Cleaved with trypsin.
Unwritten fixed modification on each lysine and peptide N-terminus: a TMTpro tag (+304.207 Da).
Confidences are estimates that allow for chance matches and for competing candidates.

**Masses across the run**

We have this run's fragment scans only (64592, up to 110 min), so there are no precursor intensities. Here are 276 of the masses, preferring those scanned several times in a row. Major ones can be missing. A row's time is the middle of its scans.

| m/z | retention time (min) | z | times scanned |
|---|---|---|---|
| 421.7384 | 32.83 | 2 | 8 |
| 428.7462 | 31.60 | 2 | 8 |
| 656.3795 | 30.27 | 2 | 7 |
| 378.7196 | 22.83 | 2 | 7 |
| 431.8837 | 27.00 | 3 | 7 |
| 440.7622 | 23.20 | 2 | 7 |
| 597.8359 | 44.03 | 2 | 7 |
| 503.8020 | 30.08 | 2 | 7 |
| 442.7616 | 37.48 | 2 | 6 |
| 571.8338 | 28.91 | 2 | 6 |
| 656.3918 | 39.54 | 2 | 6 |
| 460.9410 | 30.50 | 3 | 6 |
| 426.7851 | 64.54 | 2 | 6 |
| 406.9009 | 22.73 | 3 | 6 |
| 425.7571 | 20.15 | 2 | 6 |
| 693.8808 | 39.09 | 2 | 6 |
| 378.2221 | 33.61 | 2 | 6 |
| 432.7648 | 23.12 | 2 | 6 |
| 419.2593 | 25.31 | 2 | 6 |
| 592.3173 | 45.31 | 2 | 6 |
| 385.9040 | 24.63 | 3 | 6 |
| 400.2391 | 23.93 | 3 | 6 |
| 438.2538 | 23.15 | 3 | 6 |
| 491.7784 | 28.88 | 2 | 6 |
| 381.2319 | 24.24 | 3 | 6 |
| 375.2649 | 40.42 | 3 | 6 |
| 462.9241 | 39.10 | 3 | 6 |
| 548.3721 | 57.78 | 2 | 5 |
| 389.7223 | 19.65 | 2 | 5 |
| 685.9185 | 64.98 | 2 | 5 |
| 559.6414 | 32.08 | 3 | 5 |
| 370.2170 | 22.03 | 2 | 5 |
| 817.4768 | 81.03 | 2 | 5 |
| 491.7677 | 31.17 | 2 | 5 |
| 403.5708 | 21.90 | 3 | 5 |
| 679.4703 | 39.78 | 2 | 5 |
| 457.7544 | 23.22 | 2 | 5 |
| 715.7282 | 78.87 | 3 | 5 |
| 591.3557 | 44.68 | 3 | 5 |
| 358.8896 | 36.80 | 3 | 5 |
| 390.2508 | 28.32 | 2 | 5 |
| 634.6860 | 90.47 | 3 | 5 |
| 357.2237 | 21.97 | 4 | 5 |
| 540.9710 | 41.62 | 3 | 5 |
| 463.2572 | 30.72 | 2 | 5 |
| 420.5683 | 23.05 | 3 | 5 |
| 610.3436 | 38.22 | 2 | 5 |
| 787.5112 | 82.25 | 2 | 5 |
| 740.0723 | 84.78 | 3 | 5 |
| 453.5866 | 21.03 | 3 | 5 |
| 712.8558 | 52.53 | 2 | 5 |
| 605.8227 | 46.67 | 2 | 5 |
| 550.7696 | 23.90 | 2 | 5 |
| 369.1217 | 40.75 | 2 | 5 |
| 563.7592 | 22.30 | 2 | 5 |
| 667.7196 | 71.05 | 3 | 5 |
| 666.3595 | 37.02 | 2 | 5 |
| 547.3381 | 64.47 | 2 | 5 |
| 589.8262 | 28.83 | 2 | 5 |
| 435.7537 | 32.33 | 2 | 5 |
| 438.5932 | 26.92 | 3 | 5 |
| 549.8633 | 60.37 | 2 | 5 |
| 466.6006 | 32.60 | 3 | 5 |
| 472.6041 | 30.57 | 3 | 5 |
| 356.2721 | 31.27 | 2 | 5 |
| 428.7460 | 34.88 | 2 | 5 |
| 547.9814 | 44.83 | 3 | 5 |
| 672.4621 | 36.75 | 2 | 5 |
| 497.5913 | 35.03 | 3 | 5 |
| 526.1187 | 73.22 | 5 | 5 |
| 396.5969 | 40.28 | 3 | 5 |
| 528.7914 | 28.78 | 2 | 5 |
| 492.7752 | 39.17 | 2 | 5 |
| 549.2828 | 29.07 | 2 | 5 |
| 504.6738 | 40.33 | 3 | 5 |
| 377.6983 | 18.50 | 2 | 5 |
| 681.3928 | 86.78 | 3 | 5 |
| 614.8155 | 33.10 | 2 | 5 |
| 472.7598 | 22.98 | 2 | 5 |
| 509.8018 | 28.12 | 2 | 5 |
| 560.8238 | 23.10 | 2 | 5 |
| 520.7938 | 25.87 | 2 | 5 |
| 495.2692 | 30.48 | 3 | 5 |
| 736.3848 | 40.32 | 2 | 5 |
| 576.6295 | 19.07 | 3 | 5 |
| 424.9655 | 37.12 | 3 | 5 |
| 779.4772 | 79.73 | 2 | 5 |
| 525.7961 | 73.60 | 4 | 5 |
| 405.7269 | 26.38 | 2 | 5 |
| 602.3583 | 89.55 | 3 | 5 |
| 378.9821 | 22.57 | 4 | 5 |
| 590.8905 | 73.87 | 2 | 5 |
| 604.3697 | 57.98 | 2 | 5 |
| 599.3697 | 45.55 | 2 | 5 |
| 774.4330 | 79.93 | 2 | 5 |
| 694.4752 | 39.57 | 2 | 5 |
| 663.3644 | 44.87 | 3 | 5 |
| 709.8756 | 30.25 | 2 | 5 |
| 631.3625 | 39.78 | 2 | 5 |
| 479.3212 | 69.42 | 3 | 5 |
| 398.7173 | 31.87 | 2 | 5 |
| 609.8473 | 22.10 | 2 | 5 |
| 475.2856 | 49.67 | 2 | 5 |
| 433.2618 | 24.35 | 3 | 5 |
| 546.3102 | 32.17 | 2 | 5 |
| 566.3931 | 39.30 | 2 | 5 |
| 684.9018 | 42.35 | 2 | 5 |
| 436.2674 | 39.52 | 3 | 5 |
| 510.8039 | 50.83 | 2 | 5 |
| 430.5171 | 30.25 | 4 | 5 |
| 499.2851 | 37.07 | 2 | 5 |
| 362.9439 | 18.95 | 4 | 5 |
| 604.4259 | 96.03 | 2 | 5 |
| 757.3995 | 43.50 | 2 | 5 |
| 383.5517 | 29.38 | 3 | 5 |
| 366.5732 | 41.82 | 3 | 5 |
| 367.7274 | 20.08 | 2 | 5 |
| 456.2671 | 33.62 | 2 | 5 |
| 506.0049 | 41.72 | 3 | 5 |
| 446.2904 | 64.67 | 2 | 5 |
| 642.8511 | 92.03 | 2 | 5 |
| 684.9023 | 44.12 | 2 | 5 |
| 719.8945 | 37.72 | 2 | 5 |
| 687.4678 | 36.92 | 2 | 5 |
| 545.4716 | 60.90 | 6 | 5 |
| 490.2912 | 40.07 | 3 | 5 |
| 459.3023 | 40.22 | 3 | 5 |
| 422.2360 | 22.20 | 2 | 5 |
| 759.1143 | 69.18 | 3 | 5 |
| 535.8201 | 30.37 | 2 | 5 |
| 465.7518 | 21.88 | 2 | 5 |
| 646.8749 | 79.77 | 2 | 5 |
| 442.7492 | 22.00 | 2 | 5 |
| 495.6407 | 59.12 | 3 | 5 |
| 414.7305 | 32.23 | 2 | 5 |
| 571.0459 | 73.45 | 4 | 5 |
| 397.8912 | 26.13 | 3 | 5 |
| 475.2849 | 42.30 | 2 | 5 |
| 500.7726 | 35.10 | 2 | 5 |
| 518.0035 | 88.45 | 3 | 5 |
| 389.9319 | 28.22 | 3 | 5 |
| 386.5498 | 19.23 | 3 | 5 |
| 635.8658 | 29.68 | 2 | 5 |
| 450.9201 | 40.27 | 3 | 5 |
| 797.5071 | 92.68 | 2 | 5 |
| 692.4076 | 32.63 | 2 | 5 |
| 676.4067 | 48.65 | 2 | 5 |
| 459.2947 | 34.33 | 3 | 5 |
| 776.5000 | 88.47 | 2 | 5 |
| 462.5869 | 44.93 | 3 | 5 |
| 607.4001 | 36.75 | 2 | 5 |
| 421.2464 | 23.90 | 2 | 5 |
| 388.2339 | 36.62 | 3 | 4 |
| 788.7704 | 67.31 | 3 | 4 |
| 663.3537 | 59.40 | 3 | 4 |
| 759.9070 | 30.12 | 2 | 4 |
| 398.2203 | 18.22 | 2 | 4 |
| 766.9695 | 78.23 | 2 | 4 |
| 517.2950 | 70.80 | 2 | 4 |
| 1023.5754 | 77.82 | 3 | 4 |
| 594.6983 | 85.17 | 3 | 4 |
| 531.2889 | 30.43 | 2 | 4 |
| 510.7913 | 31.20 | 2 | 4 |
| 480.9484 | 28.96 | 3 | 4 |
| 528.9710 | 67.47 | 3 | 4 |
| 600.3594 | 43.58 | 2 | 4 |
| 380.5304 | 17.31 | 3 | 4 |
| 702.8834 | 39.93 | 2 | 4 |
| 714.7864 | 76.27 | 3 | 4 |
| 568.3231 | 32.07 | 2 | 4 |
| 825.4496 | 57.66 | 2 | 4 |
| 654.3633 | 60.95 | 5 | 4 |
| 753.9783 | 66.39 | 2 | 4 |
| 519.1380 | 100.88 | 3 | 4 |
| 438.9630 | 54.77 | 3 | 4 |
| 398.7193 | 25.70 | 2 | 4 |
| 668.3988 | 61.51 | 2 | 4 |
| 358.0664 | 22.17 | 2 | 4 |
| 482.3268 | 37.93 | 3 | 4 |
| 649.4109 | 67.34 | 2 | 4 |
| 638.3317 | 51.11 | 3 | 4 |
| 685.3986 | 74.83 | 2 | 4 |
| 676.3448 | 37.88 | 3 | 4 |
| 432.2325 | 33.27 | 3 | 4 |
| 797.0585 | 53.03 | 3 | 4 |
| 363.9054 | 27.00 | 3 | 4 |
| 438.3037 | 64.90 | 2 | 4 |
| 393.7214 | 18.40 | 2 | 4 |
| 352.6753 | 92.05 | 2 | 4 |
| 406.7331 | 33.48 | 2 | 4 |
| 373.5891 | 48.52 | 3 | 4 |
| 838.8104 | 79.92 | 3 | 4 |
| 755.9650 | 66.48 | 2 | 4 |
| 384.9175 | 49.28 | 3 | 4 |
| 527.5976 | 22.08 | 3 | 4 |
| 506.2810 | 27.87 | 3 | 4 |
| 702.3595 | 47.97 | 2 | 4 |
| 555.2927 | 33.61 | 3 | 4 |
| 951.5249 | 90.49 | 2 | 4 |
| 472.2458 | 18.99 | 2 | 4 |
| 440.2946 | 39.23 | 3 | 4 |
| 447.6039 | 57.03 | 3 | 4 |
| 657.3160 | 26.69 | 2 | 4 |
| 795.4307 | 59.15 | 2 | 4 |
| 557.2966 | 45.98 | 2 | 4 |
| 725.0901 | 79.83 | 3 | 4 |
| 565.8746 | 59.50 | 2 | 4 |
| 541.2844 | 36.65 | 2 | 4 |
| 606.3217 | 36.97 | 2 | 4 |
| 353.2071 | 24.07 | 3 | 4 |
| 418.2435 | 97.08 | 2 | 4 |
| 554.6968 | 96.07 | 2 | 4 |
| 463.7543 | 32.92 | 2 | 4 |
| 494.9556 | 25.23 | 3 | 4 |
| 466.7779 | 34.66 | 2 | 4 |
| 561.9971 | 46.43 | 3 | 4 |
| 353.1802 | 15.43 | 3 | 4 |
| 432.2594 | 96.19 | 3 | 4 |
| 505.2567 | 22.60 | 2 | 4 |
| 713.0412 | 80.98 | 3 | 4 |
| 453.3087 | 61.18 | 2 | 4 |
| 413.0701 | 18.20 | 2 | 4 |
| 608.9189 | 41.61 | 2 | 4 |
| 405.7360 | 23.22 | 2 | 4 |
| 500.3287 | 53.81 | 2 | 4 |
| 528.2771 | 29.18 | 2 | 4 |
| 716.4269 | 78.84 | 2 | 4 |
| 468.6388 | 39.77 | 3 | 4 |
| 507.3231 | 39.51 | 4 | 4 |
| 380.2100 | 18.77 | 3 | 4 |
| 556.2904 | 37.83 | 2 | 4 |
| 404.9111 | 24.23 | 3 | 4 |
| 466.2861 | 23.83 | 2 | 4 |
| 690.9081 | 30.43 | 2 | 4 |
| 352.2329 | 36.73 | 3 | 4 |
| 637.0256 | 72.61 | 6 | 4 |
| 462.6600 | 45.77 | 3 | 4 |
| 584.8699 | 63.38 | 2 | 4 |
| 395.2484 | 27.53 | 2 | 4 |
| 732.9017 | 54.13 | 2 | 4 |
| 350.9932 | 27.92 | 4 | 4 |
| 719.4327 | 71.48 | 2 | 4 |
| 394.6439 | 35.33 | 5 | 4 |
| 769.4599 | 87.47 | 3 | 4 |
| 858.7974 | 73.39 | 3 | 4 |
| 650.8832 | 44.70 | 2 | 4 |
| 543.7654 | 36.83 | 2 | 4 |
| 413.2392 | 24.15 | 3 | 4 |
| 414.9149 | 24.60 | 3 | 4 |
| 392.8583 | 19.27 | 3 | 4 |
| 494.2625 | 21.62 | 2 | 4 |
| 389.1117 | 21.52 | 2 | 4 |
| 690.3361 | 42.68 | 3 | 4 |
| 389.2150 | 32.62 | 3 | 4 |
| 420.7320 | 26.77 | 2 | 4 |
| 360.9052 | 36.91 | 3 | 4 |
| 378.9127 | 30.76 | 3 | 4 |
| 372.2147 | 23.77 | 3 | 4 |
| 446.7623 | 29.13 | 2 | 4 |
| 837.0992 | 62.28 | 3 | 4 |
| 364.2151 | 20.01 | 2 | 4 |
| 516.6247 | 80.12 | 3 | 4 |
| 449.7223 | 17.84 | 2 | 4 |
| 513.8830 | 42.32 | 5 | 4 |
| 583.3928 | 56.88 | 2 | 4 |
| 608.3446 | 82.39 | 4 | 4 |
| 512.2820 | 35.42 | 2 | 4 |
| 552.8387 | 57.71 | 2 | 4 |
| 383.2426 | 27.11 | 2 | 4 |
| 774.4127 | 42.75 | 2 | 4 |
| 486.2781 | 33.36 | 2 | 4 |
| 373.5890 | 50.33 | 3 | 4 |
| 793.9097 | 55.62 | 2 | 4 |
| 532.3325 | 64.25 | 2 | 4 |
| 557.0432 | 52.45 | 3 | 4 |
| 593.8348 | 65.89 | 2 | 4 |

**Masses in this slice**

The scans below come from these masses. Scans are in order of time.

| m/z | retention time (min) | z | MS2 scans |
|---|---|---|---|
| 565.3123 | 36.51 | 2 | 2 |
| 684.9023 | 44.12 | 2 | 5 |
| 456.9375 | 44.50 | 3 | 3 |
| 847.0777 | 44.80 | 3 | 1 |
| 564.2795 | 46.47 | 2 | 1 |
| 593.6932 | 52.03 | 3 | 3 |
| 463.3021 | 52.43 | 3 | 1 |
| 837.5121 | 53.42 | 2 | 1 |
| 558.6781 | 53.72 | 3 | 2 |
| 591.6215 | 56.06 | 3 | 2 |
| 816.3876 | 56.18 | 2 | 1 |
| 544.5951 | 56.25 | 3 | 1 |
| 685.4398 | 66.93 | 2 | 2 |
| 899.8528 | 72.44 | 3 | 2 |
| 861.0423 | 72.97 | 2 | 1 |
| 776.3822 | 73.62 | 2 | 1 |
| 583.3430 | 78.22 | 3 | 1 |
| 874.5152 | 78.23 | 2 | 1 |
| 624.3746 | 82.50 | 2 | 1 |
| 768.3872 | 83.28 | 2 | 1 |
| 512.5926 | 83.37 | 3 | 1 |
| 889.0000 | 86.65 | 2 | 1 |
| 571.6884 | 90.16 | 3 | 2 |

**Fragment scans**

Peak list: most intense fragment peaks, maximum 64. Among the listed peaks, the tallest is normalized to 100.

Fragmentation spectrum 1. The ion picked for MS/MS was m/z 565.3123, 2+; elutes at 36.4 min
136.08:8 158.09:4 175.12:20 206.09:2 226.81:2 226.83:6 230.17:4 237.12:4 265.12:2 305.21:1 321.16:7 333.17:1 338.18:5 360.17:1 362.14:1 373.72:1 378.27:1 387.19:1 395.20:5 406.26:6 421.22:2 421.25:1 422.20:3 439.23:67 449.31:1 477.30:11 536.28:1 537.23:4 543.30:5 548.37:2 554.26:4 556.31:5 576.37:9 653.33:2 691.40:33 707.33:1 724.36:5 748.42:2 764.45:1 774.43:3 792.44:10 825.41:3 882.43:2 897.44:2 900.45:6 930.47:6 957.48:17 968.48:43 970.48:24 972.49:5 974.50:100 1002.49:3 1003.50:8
Peak identities:
- 439.23: y3
- 691.40: b4
- 175.12: y1
- 477.30: b2
- 792.44: b5
- 576.37: b3
- 136.08: Y immonium
- 321.16: y2-NH3
- 406.26: b1
- 338.18: y2
- 724.36: y6
- 556.31: precursor-H2O++
- 158.09: y1-NH3
- 537.23: y4-NH3
- 237.12: internal-TY-CO
- 554.26: y4
- 774.43: b5-H2O
- 422.20: y3-NH3
- 265.12: internal-TY
- 421.22: y3-H2O
- 653.33: y5
- 548.37: a3
- 305.21: whole tag
- 707.33: y6-NH3
- 764.45: a5
- 449.31: a2
- 378.27: a1
- 387.19: internal-AVDT
ID: TAVDTYR
Certainty: confident

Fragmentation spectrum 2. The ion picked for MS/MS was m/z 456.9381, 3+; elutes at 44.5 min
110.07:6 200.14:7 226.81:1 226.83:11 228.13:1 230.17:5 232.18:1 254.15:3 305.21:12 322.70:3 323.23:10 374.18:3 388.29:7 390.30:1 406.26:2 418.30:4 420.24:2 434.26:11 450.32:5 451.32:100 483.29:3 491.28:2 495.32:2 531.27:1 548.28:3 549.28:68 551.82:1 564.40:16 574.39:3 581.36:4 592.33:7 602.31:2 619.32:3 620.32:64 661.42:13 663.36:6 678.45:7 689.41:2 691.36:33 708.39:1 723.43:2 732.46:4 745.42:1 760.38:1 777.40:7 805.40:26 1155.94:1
Peak identities:
- 451.32: y1
- 549.28: b2
- 620.32: b3
- 691.36: b4
- 805.40: b5
- 564.40: y2
- 661.42: y3-NH3
- 305.21: whole tag
- 434.26: b1
- 592.33: a3
- 200.14: internal-NI-CO
- 777.40: a5
- 678.45: y3
- 663.36: a4
- 732.46: y4-NH3
- 406.26: a1
- 602.31: b3-H2O
- 531.27: b2-H2O
- 228.13: internal-NI
ID: EN[+0.9840]AANIK
Certainty: confident

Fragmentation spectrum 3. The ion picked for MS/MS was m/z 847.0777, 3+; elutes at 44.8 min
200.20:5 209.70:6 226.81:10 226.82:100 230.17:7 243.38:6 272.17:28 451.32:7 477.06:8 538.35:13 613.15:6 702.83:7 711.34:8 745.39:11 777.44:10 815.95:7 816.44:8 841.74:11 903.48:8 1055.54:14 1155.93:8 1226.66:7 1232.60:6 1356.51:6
Peak identities:
- 1055.54: b7
- 538.35: y2
- 777.44: b5
- 711.34: b10++
- 903.48: y5
- 816.44: y4
- 451.32: y1
- 702.83: b10-NH3++
ID: GNTSLYDHNDNTSDYSK
Certainty: probable

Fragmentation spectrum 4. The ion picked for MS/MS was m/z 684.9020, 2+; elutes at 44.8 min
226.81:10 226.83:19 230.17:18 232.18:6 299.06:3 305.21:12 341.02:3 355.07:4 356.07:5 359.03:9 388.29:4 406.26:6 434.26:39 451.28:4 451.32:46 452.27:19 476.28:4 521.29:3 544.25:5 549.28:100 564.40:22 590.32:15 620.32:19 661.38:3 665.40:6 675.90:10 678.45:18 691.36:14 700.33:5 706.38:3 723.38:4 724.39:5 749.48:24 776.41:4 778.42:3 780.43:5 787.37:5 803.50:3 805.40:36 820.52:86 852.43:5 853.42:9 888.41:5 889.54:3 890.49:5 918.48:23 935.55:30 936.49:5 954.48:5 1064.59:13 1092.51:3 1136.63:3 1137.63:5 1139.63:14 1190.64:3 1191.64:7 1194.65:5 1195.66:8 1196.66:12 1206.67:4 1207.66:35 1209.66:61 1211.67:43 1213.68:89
The same neutral mass as scan 2, at another charge and at about the same time. The peaks in common include that scan's b1, b2, b3, b4, b5, y1, y2 and y3.
Peak identities:
- 549.28: b2
- 820.52: y5
- 451.32: y1
- 434.26: b1
- 805.40: b5
- 935.55: y6
- 749.48: y4
- 918.48: b6
- 564.40: y2
- 620.32: b3
- 678.45: y3
- 691.36: b4
- 305.21: whole tag
- 675.90: precursor-H2O++
- 406.26: a1
- 890.49: a6
- 521.29: a2
- 803.50: y5-NH3
ID: EN[+0.9840]AANIK
Certainty: confident

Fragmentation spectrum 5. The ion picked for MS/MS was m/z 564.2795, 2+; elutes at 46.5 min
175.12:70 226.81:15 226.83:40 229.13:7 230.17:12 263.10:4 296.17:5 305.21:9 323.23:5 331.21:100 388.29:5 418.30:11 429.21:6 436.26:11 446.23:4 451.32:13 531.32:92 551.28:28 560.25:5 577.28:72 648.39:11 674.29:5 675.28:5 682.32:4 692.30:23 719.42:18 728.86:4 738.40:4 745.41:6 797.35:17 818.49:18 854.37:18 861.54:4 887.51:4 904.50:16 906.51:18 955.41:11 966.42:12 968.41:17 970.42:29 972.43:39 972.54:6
Peak identities:
- 331.21: y3
- 577.28: y5
- 175.12: y1
- 551.28: b2
- 692.30: y6
- 854.37: b5
- 797.35: b4
- 436.26: b1
- 305.21: whole tag
- 429.21: y4-NH3
- 675.28: y6-NH3
- 674.29: y6-H2O
- 560.25: y5-NH3
- 682.32: b3
- 446.23: y4
ID: MN[+0.9840]MDGVR
Certainty: confident

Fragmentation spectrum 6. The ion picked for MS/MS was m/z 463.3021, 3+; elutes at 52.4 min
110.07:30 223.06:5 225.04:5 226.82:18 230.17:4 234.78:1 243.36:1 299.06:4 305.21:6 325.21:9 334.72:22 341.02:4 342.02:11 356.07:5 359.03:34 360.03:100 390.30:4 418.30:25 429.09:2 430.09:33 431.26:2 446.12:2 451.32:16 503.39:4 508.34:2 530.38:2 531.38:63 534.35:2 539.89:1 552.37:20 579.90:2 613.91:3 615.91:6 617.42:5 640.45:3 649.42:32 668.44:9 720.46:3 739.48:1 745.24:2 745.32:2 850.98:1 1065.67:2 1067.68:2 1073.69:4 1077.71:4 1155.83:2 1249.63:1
Peak identities:
- 531.38: b2
- 649.42: y3
- 110.07: H immonium
- 418.30: b1
- 334.72: b3++
- 552.37: y2
- 451.32: y1
- 325.21: y3++
- 668.44: b3
- 305.21: whole tag
- 503.39: a2
- 390.30: a1
- 720.46: y4
- 640.45: a3
- 534.35: y2-H2O
- 739.48: b4
ID: LIHAPTK
Certainty: confident

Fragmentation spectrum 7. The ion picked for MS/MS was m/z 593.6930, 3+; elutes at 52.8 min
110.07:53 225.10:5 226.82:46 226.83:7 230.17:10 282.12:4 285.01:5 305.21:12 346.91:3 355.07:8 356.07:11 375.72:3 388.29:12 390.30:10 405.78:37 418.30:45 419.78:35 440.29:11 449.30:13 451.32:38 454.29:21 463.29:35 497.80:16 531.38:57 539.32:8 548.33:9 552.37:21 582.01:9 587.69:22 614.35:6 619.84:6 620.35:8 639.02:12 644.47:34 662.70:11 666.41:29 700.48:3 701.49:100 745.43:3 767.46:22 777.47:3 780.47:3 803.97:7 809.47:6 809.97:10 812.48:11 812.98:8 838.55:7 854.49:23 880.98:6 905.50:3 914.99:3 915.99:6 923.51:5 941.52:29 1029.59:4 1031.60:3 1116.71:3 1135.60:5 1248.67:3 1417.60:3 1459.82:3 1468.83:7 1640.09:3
Peak identities:
- 701.49: b4
- 531.38: b2
- 110.07: H immonium
- 418.30: b1
- 451.32: y1
- 463.29: b6++
- 419.78: b5++
- 644.47: b3
- 941.52: y6
- 666.41: y3
- 854.49: y5
- 767.46: y4
- 587.69: precursor-H2O+++
- 552.37: y2
- 454.29: b6-H2O++
- 497.80: b7-H2O++
- 305.21: whole tag
- 390.30: a1
- 548.33: b8-H2O++
- 838.55: b5
- 614.35: b9++
- 923.51: y6-H2O
- 225.10: internal-HS
- 1135.60: y8
- 282.12: internal-GHS
- 375.72: y4-NH3++
ID: LIIGHSSTNTK
Certainty: confident

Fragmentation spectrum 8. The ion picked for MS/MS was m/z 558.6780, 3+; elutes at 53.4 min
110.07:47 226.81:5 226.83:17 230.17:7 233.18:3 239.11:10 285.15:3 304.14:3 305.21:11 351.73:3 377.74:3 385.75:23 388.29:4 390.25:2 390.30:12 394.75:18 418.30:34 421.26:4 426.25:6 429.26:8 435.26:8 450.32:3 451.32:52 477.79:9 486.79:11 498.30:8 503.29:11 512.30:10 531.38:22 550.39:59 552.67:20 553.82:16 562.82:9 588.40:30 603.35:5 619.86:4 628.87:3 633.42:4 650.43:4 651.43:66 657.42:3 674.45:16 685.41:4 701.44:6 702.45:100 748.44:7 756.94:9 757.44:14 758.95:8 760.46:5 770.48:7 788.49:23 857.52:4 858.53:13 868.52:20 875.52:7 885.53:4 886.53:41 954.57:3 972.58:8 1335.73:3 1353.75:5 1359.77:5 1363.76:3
Peak identities:
- 702.45: b4
- 651.43: y3
- 550.39: y2
- 451.32: y1
- 110.07: H immonium
- 886.53: b6
- 418.30: b1
- 588.40: b3
- 385.75: y4-H2O++
- 788.49: y4
- 531.38: b2
- 552.67: precursor-H2O+++
- 868.52: b6-H2O
- 394.75: y4++
- 553.82: b8-H2O++
- 674.45: a4
- 858.53: a6
- 390.30: a1
- 486.79: y6++
- 305.21: whole tag
- 503.29: b7-H2O++
- 239.11: internal-HT
- 512.30: b7++
- 477.79: y6-H2O++
- 562.82: b8++
- 972.58: y6
- 429.26: y5-H2O++
- 770.48: y4-H2O
- 875.52: y5
- 603.35: b9-H2O++
- 633.42: y3-H2O
- 685.41: b4-NH3
- 857.52: y5-H2O
- 619.86: y9-H2O++
- 628.87: y9++
- 954.57: y6-H2O
- 285.15: internal-LGN
ID: ILGNPSHTVK
Certainty: confident

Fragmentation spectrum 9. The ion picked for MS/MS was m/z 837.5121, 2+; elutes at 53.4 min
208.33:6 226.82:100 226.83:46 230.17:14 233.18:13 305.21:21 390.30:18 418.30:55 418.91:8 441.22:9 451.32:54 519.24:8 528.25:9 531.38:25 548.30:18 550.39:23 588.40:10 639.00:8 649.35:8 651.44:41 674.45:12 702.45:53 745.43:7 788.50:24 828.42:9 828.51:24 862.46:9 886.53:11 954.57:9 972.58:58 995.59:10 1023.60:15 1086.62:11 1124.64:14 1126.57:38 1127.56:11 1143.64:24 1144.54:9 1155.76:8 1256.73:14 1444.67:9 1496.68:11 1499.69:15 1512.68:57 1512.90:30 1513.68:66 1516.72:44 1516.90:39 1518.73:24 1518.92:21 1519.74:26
Same neutral mass as scan 8, at another charge and at about the same time. Shared peaks include that scan's b3, b4, b6, y1, y2, y3, y4 and y6.
Peak identities:
- 972.58: y6
- 418.30: b1
- 451.32: y1
- 702.45: b4
- 651.44: y3
- 531.38: b2
- 788.50: y4
- 828.51: precursor-H2O++
- 1143.64: y8
- 550.39: y2
- 305.21: whole tag
- 390.30: a1
- 1023.60: b7
- 1256.73: y9
- 1124.64: b8
- 674.45: a4
- 1086.62: y7
- 886.53: b6
- 588.40: b3
- 995.59: a7
- 954.57: y6-H2O
ID: ILGNPSHTVK
Certainty: confident

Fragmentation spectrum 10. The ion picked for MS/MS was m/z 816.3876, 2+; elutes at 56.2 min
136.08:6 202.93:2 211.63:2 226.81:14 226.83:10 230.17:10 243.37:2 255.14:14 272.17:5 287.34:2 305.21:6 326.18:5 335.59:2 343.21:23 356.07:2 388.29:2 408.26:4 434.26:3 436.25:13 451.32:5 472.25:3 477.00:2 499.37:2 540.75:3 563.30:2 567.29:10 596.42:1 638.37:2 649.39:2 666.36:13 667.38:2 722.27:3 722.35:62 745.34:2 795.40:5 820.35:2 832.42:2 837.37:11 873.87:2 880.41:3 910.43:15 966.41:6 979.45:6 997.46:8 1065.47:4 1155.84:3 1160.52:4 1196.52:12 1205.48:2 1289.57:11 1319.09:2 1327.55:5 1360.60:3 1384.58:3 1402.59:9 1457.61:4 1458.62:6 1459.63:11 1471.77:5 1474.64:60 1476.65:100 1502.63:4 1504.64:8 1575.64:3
Peak identities:
- 722.35: y6
- 343.21: y3
- 910.43: b5
- 255.14: y2-NH3
- 436.25: b1
- 666.36: b3
- 1196.52: y10
- 837.37: y7
- 1289.57: b8
- 567.29: b2
- 997.46: b6
- 136.08: Y immonium
- 979.45: b6-H2O
- 305.21: whole tag
- 966.41: y8
- 272.17: y2
- 326.18: y3-NH3
- 795.40: b4
- 1065.47: y9
- 408.26: a1
- 1160.52: b7
- 1360.60: b9
- 472.25: y4
- 820.35: y7-NH3
- 638.37: a3
ID: MMVEDSYEAPR
Certainty: confident

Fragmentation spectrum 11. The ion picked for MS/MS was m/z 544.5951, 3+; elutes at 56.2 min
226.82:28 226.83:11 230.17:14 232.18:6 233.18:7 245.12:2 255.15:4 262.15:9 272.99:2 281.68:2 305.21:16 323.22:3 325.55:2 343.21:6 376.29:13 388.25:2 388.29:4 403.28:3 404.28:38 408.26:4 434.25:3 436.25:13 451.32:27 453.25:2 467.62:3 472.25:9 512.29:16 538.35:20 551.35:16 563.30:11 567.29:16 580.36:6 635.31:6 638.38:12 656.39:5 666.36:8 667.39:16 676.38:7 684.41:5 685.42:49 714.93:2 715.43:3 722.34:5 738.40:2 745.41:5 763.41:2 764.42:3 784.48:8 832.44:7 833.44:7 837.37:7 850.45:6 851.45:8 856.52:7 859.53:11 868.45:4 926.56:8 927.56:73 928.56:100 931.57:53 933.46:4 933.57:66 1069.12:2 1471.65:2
Same neutral mass as scan 10, at another charge and at about the same time. The peaks in common include that scan's b1, b2, b3, y3, y4, y6 and y7.
Peak identities:
- 305.21: whole tag
- 567.29: b2
- 436.25: b1
- 472.25: y4
- 666.36: b3
- 837.37: y7
- 635.31: y5
- 343.21: y3
- 722.34: y6
- 255.15: y2-NH3
- 408.26: a1
ID: MMVEDSYEAPR
Certainty: probable
Probable co-eluting peptide: EELSSISEK [z=3] - y1 451.32, b2 563.30, y2 580.36, y3 667.39, b3 676.38, b4 763.41, b5 850.45

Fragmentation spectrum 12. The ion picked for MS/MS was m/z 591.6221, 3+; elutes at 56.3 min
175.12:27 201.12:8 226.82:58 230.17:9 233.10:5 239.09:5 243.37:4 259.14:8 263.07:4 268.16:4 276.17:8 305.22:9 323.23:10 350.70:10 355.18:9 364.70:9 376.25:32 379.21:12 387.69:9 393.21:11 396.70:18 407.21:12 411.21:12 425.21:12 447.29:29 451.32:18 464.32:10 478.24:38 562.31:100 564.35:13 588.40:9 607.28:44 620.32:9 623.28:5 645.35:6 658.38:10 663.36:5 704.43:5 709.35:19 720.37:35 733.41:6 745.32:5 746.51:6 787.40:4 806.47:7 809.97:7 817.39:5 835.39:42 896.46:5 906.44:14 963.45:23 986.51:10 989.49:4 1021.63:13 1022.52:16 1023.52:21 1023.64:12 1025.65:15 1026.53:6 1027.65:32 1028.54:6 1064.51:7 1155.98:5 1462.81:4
Peak identities:
- 562.31: b3
- 607.28: y5
- 835.39: y7
- 478.24: y4
- 720.37: y6
- 376.25: b1
- 447.29: b2
- 175.12: y1
- 963.45: y9
- 709.35: b4
- 906.44: y8
- 407.21: y3
- 305.22: whole tag
- 259.14: y2-NH3
- 276.17: y2
- 1064.51: y10
- 645.35: b4-CH4SO
- 233.10: internal-MT
- 817.39: y7-H2O
- 989.49: b8-CH4SO
- 263.07: internal-DM[+15.9949]
ID: AADM[+15.9949]TGADIEAMTR
Certainty: confident

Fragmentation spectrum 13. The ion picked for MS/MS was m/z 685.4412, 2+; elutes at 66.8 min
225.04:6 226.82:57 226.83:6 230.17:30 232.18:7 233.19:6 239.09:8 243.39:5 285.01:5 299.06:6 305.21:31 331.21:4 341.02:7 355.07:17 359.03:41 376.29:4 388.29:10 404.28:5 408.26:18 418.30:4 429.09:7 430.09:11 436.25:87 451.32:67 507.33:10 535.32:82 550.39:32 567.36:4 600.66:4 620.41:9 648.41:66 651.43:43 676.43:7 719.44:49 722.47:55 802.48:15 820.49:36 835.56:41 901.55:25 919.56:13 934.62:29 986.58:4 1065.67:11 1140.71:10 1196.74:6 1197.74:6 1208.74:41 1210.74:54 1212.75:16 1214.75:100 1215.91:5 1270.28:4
Peak identities:
- 436.25: b1
- 535.32: b2
- 451.32: y1
- 648.41: b3
- 722.47: y4
- 719.44: b4
- 651.43: y3
- 835.56: y5
- 820.49: b5
- 550.39: y2
- 305.21: whole tag
- 934.62: y6
- 901.55: b6-H2O
- 408.26: a1
- 802.48: b5-H2O
- 919.56: b6
- 507.33: a2
- 620.41: a3
- 676.43: precursor-H2O++
ID: MVIATVK
Certainty: confident

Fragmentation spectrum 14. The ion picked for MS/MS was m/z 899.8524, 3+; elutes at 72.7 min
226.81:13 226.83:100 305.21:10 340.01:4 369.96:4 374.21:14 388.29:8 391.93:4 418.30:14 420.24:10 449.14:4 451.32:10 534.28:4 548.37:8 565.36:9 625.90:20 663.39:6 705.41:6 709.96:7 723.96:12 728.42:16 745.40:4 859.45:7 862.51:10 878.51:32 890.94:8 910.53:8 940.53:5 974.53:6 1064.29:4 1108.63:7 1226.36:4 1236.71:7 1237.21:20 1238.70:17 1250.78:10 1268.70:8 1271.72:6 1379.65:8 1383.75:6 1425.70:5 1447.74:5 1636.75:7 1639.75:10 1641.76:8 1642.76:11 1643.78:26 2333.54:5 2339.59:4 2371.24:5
Peak identities:
- 878.51: precursor-CH4SO+++
- 625.90: b6++
- 728.42: y3
- 418.30: b1
- 723.96: b8++
- 1250.78: b6
- 451.32: y1
- 305.21: whole tag
- 862.51: b10++
- 565.36: y2
- 910.53: y5-CH4SO
- 705.41: b4
- 974.53: y5
- 1383.75: y9-CH4SO
- 940.53: y10++
- 1447.74: y9
ID: IAESIKPVYNM[+15.9949]VYNK
Certainty: confident

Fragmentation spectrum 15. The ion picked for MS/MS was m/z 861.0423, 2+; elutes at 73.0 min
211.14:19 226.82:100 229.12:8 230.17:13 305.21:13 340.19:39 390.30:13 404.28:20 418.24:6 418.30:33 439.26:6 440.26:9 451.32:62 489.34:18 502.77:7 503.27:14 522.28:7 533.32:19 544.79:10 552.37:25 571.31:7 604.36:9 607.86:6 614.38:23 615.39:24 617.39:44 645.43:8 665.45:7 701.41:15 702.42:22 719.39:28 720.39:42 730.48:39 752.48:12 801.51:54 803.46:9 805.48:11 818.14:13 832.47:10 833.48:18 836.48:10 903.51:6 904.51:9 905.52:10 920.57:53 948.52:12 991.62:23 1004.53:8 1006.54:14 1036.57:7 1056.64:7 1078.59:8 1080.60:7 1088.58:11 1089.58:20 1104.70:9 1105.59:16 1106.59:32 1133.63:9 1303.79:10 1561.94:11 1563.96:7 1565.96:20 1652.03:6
Peak identities:
- 451.32: y1
- 801.51: b5
- 920.57: y6
- 617.39: b3
- 730.48: b4
- 418.30: b1
- 552.37: y2
- 991.62: y7
- 489.34: b2
- 305.21: whole tag
- 390.30: a1
- 752.48: y4
- 1303.79: y10
- 1104.70: y8
- 1056.64: b8
- 665.45: y3
ID: LAQLAPASITK
Certainty: confident

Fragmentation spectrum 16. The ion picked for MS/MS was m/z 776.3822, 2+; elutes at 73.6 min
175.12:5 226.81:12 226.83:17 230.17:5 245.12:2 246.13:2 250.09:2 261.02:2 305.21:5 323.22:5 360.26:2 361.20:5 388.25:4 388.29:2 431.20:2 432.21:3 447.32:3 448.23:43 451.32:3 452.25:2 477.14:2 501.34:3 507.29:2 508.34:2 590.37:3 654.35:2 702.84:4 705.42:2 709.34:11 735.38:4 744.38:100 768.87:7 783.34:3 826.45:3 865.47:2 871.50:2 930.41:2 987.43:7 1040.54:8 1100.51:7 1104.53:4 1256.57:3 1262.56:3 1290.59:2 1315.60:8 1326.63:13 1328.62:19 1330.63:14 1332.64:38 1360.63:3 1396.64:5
Peak identities:
- 744.38: precursor-CH4SO++
- 448.23: y3
- 1040.54: b7-CH4SO
- 1100.51: y9
- 987.43: y8
- 175.12: y1
- 305.21: whole tag
- 1104.53: b7
- 501.34: b2-CH4SO
- 826.45: b5
- 783.34: y6
- 930.41: y7
- 705.42: b4-CH4SO
- 431.20: y3-NH3
- 452.25: b1
- 245.12: y2-NH3
ID: M[+15.9949]LGFGYDWSR
Certainty: confident

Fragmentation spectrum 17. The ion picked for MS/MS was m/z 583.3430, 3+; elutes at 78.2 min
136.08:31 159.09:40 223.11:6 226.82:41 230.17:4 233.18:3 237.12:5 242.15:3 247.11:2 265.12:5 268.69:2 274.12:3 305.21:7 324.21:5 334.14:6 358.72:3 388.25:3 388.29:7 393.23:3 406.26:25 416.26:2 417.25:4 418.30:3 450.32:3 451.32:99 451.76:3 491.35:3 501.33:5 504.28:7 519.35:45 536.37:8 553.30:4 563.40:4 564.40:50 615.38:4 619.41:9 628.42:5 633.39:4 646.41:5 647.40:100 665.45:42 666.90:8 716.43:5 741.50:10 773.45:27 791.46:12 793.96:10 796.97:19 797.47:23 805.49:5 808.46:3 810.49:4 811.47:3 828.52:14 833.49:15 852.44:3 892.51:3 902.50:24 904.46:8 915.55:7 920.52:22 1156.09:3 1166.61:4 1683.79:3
Peak identities:
- 647.40: b3
- 451.32: y1
- 564.40: y2
- 519.35: b2
- 665.45: y3
- 159.09: W immonium
- 136.08: Y immonium
- 406.26: b1
- 902.50: b5-H2O
- 920.52: b5
- 828.52: y4
- 619.41: a3
- 305.21: whole tag
- 915.55: y5
- 237.12: internal-YT-CO
- 265.12: internal-YT
- 501.33: b2-H2O
- 1166.61: b7-H2O
- 491.35: a2
- 274.12: internal-WS
- 242.15: internal-LQ
- 247.11: internal-YT-H2O
ID: TLQWSYTLK
Certainty: confident

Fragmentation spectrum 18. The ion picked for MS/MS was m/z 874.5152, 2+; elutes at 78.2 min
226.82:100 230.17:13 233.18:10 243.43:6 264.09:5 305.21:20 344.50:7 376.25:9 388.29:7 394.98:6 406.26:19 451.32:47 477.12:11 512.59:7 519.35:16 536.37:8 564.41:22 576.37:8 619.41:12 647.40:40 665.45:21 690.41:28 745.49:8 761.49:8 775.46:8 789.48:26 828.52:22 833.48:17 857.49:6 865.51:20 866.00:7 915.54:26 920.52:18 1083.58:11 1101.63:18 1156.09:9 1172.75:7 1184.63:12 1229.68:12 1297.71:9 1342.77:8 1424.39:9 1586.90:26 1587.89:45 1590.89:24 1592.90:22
Same neutral mass as scan 17, in a different charge state and at about the same time. The peaks in common include scan 17's b2, b3, b5, y1, y2, y3, y4 and y5.
Peak identities:
- 451.32: y1
- 647.40: b3
- 915.54: y5
- 828.52: y4
- 564.41: y2
- 665.45: y3
- 865.51: precursor-H2O++
- 305.21: whole tag
- 406.26: b1
- 1101.63: y6
- 920.52: b5
- 833.48: b4
- 519.35: b2
- 1229.68: y7
- 619.41: a3
- 1184.63: b7
- 1083.58: b6
- 1297.71: b8
- 1342.77: y8
- 866.00: precursor-NH3++
ID: TLQWSYTLK
Certainty: confident

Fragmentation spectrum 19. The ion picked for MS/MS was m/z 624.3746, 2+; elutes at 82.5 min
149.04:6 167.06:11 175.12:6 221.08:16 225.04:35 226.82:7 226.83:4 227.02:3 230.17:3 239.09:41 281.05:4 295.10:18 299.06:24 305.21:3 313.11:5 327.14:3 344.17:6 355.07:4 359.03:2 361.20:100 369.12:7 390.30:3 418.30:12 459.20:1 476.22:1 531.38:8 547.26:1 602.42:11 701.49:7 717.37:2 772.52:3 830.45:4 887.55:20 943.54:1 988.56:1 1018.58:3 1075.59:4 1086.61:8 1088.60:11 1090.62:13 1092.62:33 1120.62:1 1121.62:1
Peak identities:
- 361.20: y2
- 887.55: b6
- 418.30: b1
- 602.42: b3
- 531.38: b2
- 701.49: b4
- 175.12: y1
- 344.17: y2-NH3
- 830.45: y7
- 390.30: a1
- 772.52: b5
- 305.21: whole tag
- 717.37: y6
- 459.20: y3-NH3
- 547.26: y4
- 476.22: y3
ID: LLAVADWR
Certainty: confident

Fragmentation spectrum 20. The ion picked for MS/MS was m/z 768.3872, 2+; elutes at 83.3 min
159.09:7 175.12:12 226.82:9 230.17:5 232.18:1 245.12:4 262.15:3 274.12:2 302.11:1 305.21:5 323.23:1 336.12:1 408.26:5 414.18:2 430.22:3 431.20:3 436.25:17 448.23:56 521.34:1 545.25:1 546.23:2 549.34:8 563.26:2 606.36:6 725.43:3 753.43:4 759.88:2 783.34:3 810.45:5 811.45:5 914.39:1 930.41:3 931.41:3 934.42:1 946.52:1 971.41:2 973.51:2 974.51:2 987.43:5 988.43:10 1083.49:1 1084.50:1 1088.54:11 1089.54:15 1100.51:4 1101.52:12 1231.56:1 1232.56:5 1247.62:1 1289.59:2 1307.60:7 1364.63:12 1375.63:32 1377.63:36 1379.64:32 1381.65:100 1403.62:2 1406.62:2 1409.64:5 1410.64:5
Against scan 16, this peptide measures about 15.99 Da lighter. The peaks in common include scan 16's y1, y3, y6, y7, y8 and y9. Shifted by that mass: that scan's b1 to 436.25, b5 to 810.45, b7 to 1088.54.
Peak identities:
- 448.23: y3
- 436.25: b1
- 175.12: y1
- 1088.54: b7
- 549.34: b2
- 159.09: W immonium
- 606.36: b3
- 408.26: a1
- 305.21: whole tag
- 987.43: y8
- 811.45: b5 isotope
- 810.45: b5
- 1100.51: y9
- 245.12: y2-NH3
- 753.43: b4
- 431.20: y3-NH3
- 430.22: y3-H2O
- 262.15: y2
- 725.43: a4
- 931.41: y7 isotope
- 783.34: y6
- 930.41: y7
- 563.26: y4
- 974.51: b6 isotope
- 973.51: b6
- 546.23: y4-NH3
- 521.34: a2
- 336.12: internal-GYD
- 1084.50: y9-NH3 isotope
- 1083.49: y9-NH3
- 545.25: y4-H2O
ID: MLGFGYDWSR
Certainty: confident

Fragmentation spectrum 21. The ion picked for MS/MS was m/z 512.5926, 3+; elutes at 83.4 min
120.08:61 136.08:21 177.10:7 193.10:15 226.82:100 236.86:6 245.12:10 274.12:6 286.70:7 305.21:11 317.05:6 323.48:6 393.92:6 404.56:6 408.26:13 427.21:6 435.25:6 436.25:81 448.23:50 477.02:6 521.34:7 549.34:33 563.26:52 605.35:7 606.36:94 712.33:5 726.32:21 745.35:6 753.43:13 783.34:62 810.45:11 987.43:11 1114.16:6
Same neutral mass as scan 20, in a different charge state and at about the same time. Recurring here: that scan's b2, b3, b4, b5, y3, y4, y6 and y8.
Peak identities:
- 606.36: b3
- 436.25: b1
- 783.34: y6
- 120.08: F immonium
- 563.26: y4
- 448.23: y3
- 549.34: b2
- 136.08: Y immonium
- 726.32: y5
- 408.26: a1
- 753.43: b4
- 305.21: whole tag
- 987.43: y8
- 810.45: b5
- 245.12: y2-NH3
- 521.34: a2
- 274.12: internal-WS
ID: MLGFGYDWSR
Certainty: confident

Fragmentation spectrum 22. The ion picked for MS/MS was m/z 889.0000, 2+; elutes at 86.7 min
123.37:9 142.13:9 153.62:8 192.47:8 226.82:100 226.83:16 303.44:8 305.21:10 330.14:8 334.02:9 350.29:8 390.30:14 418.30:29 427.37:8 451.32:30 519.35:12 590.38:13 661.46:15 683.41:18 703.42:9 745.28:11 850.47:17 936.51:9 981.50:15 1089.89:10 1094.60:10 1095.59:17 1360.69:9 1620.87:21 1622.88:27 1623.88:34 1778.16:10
Peak identities:
- 451.32: y1
- 418.30: b1
- 683.41: y3
- 850.47: b5
- 981.50: b6
- 390.30: a1
- 590.38: b3
- 519.35: b2
- 305.21: whole tag
- 1094.60: b7
- 703.42: b4-H2O
ID: ITAMEMLTMK
Certainty: confident

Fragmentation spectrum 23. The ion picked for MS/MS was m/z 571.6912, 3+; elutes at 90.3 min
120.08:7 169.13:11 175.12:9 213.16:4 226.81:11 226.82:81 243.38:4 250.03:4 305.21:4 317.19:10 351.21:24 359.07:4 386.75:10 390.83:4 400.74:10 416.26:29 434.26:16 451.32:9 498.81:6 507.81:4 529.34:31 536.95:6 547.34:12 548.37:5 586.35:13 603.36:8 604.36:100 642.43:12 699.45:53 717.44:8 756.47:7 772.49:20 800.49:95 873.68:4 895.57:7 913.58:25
Peak identities:
- 604.36: b3
- 800.49: b5
- 699.45: y7
- 529.34: y5
- 416.26: y4
- 772.49: a5
- 434.26: b1
- 586.35: b3-H2O
- 642.43: y6
- 547.34: b2
- 317.19: y3
- 175.12: y1
- 213.16: internal-VL
- 305.21: whole tag
ID: ELGPVLTGLIVAAR
Certainty: confident

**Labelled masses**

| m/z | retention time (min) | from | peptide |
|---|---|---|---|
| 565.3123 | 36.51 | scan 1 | TAVDTYR |
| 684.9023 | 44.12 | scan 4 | EN[+0.9840]AANIK |
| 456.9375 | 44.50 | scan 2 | EN[+0.9840]AANIK |
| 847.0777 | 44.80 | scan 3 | GNTSLYDHNDNTSDYSK |
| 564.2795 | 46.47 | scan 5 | MN[+0.9840]MDGVR |
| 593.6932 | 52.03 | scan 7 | LIIGHSSTNTK |
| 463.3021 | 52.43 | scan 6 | LIHAPTK |
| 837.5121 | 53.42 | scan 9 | ILGNPSHTVK |
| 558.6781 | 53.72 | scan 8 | ILGNPSHTVK |
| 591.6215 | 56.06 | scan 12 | AADM[+15.9949]TGADIEAMTR |
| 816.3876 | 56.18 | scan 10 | MMVEDSYEAPR |
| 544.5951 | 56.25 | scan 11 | MMVEDSYEAPR |
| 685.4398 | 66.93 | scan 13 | MVIATVK |
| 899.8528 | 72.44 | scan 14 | IAESIKPVYNM[+15.9949]VYNK |
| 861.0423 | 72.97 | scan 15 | LAQLAPASITK |
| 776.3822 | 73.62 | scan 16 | M[+15.9949]LGFGYDWSR |
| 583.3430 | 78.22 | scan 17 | TLQWSYTLK |
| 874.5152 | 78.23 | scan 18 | TLQWSYTLK |
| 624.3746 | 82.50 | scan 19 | LLAVADWR |
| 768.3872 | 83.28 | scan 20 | MLGFGYDWSR |
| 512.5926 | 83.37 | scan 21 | MLGFGYDWSR |
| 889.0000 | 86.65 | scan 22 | ITAMEMLTMK |
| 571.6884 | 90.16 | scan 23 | ELGPVLTGLIVAAR |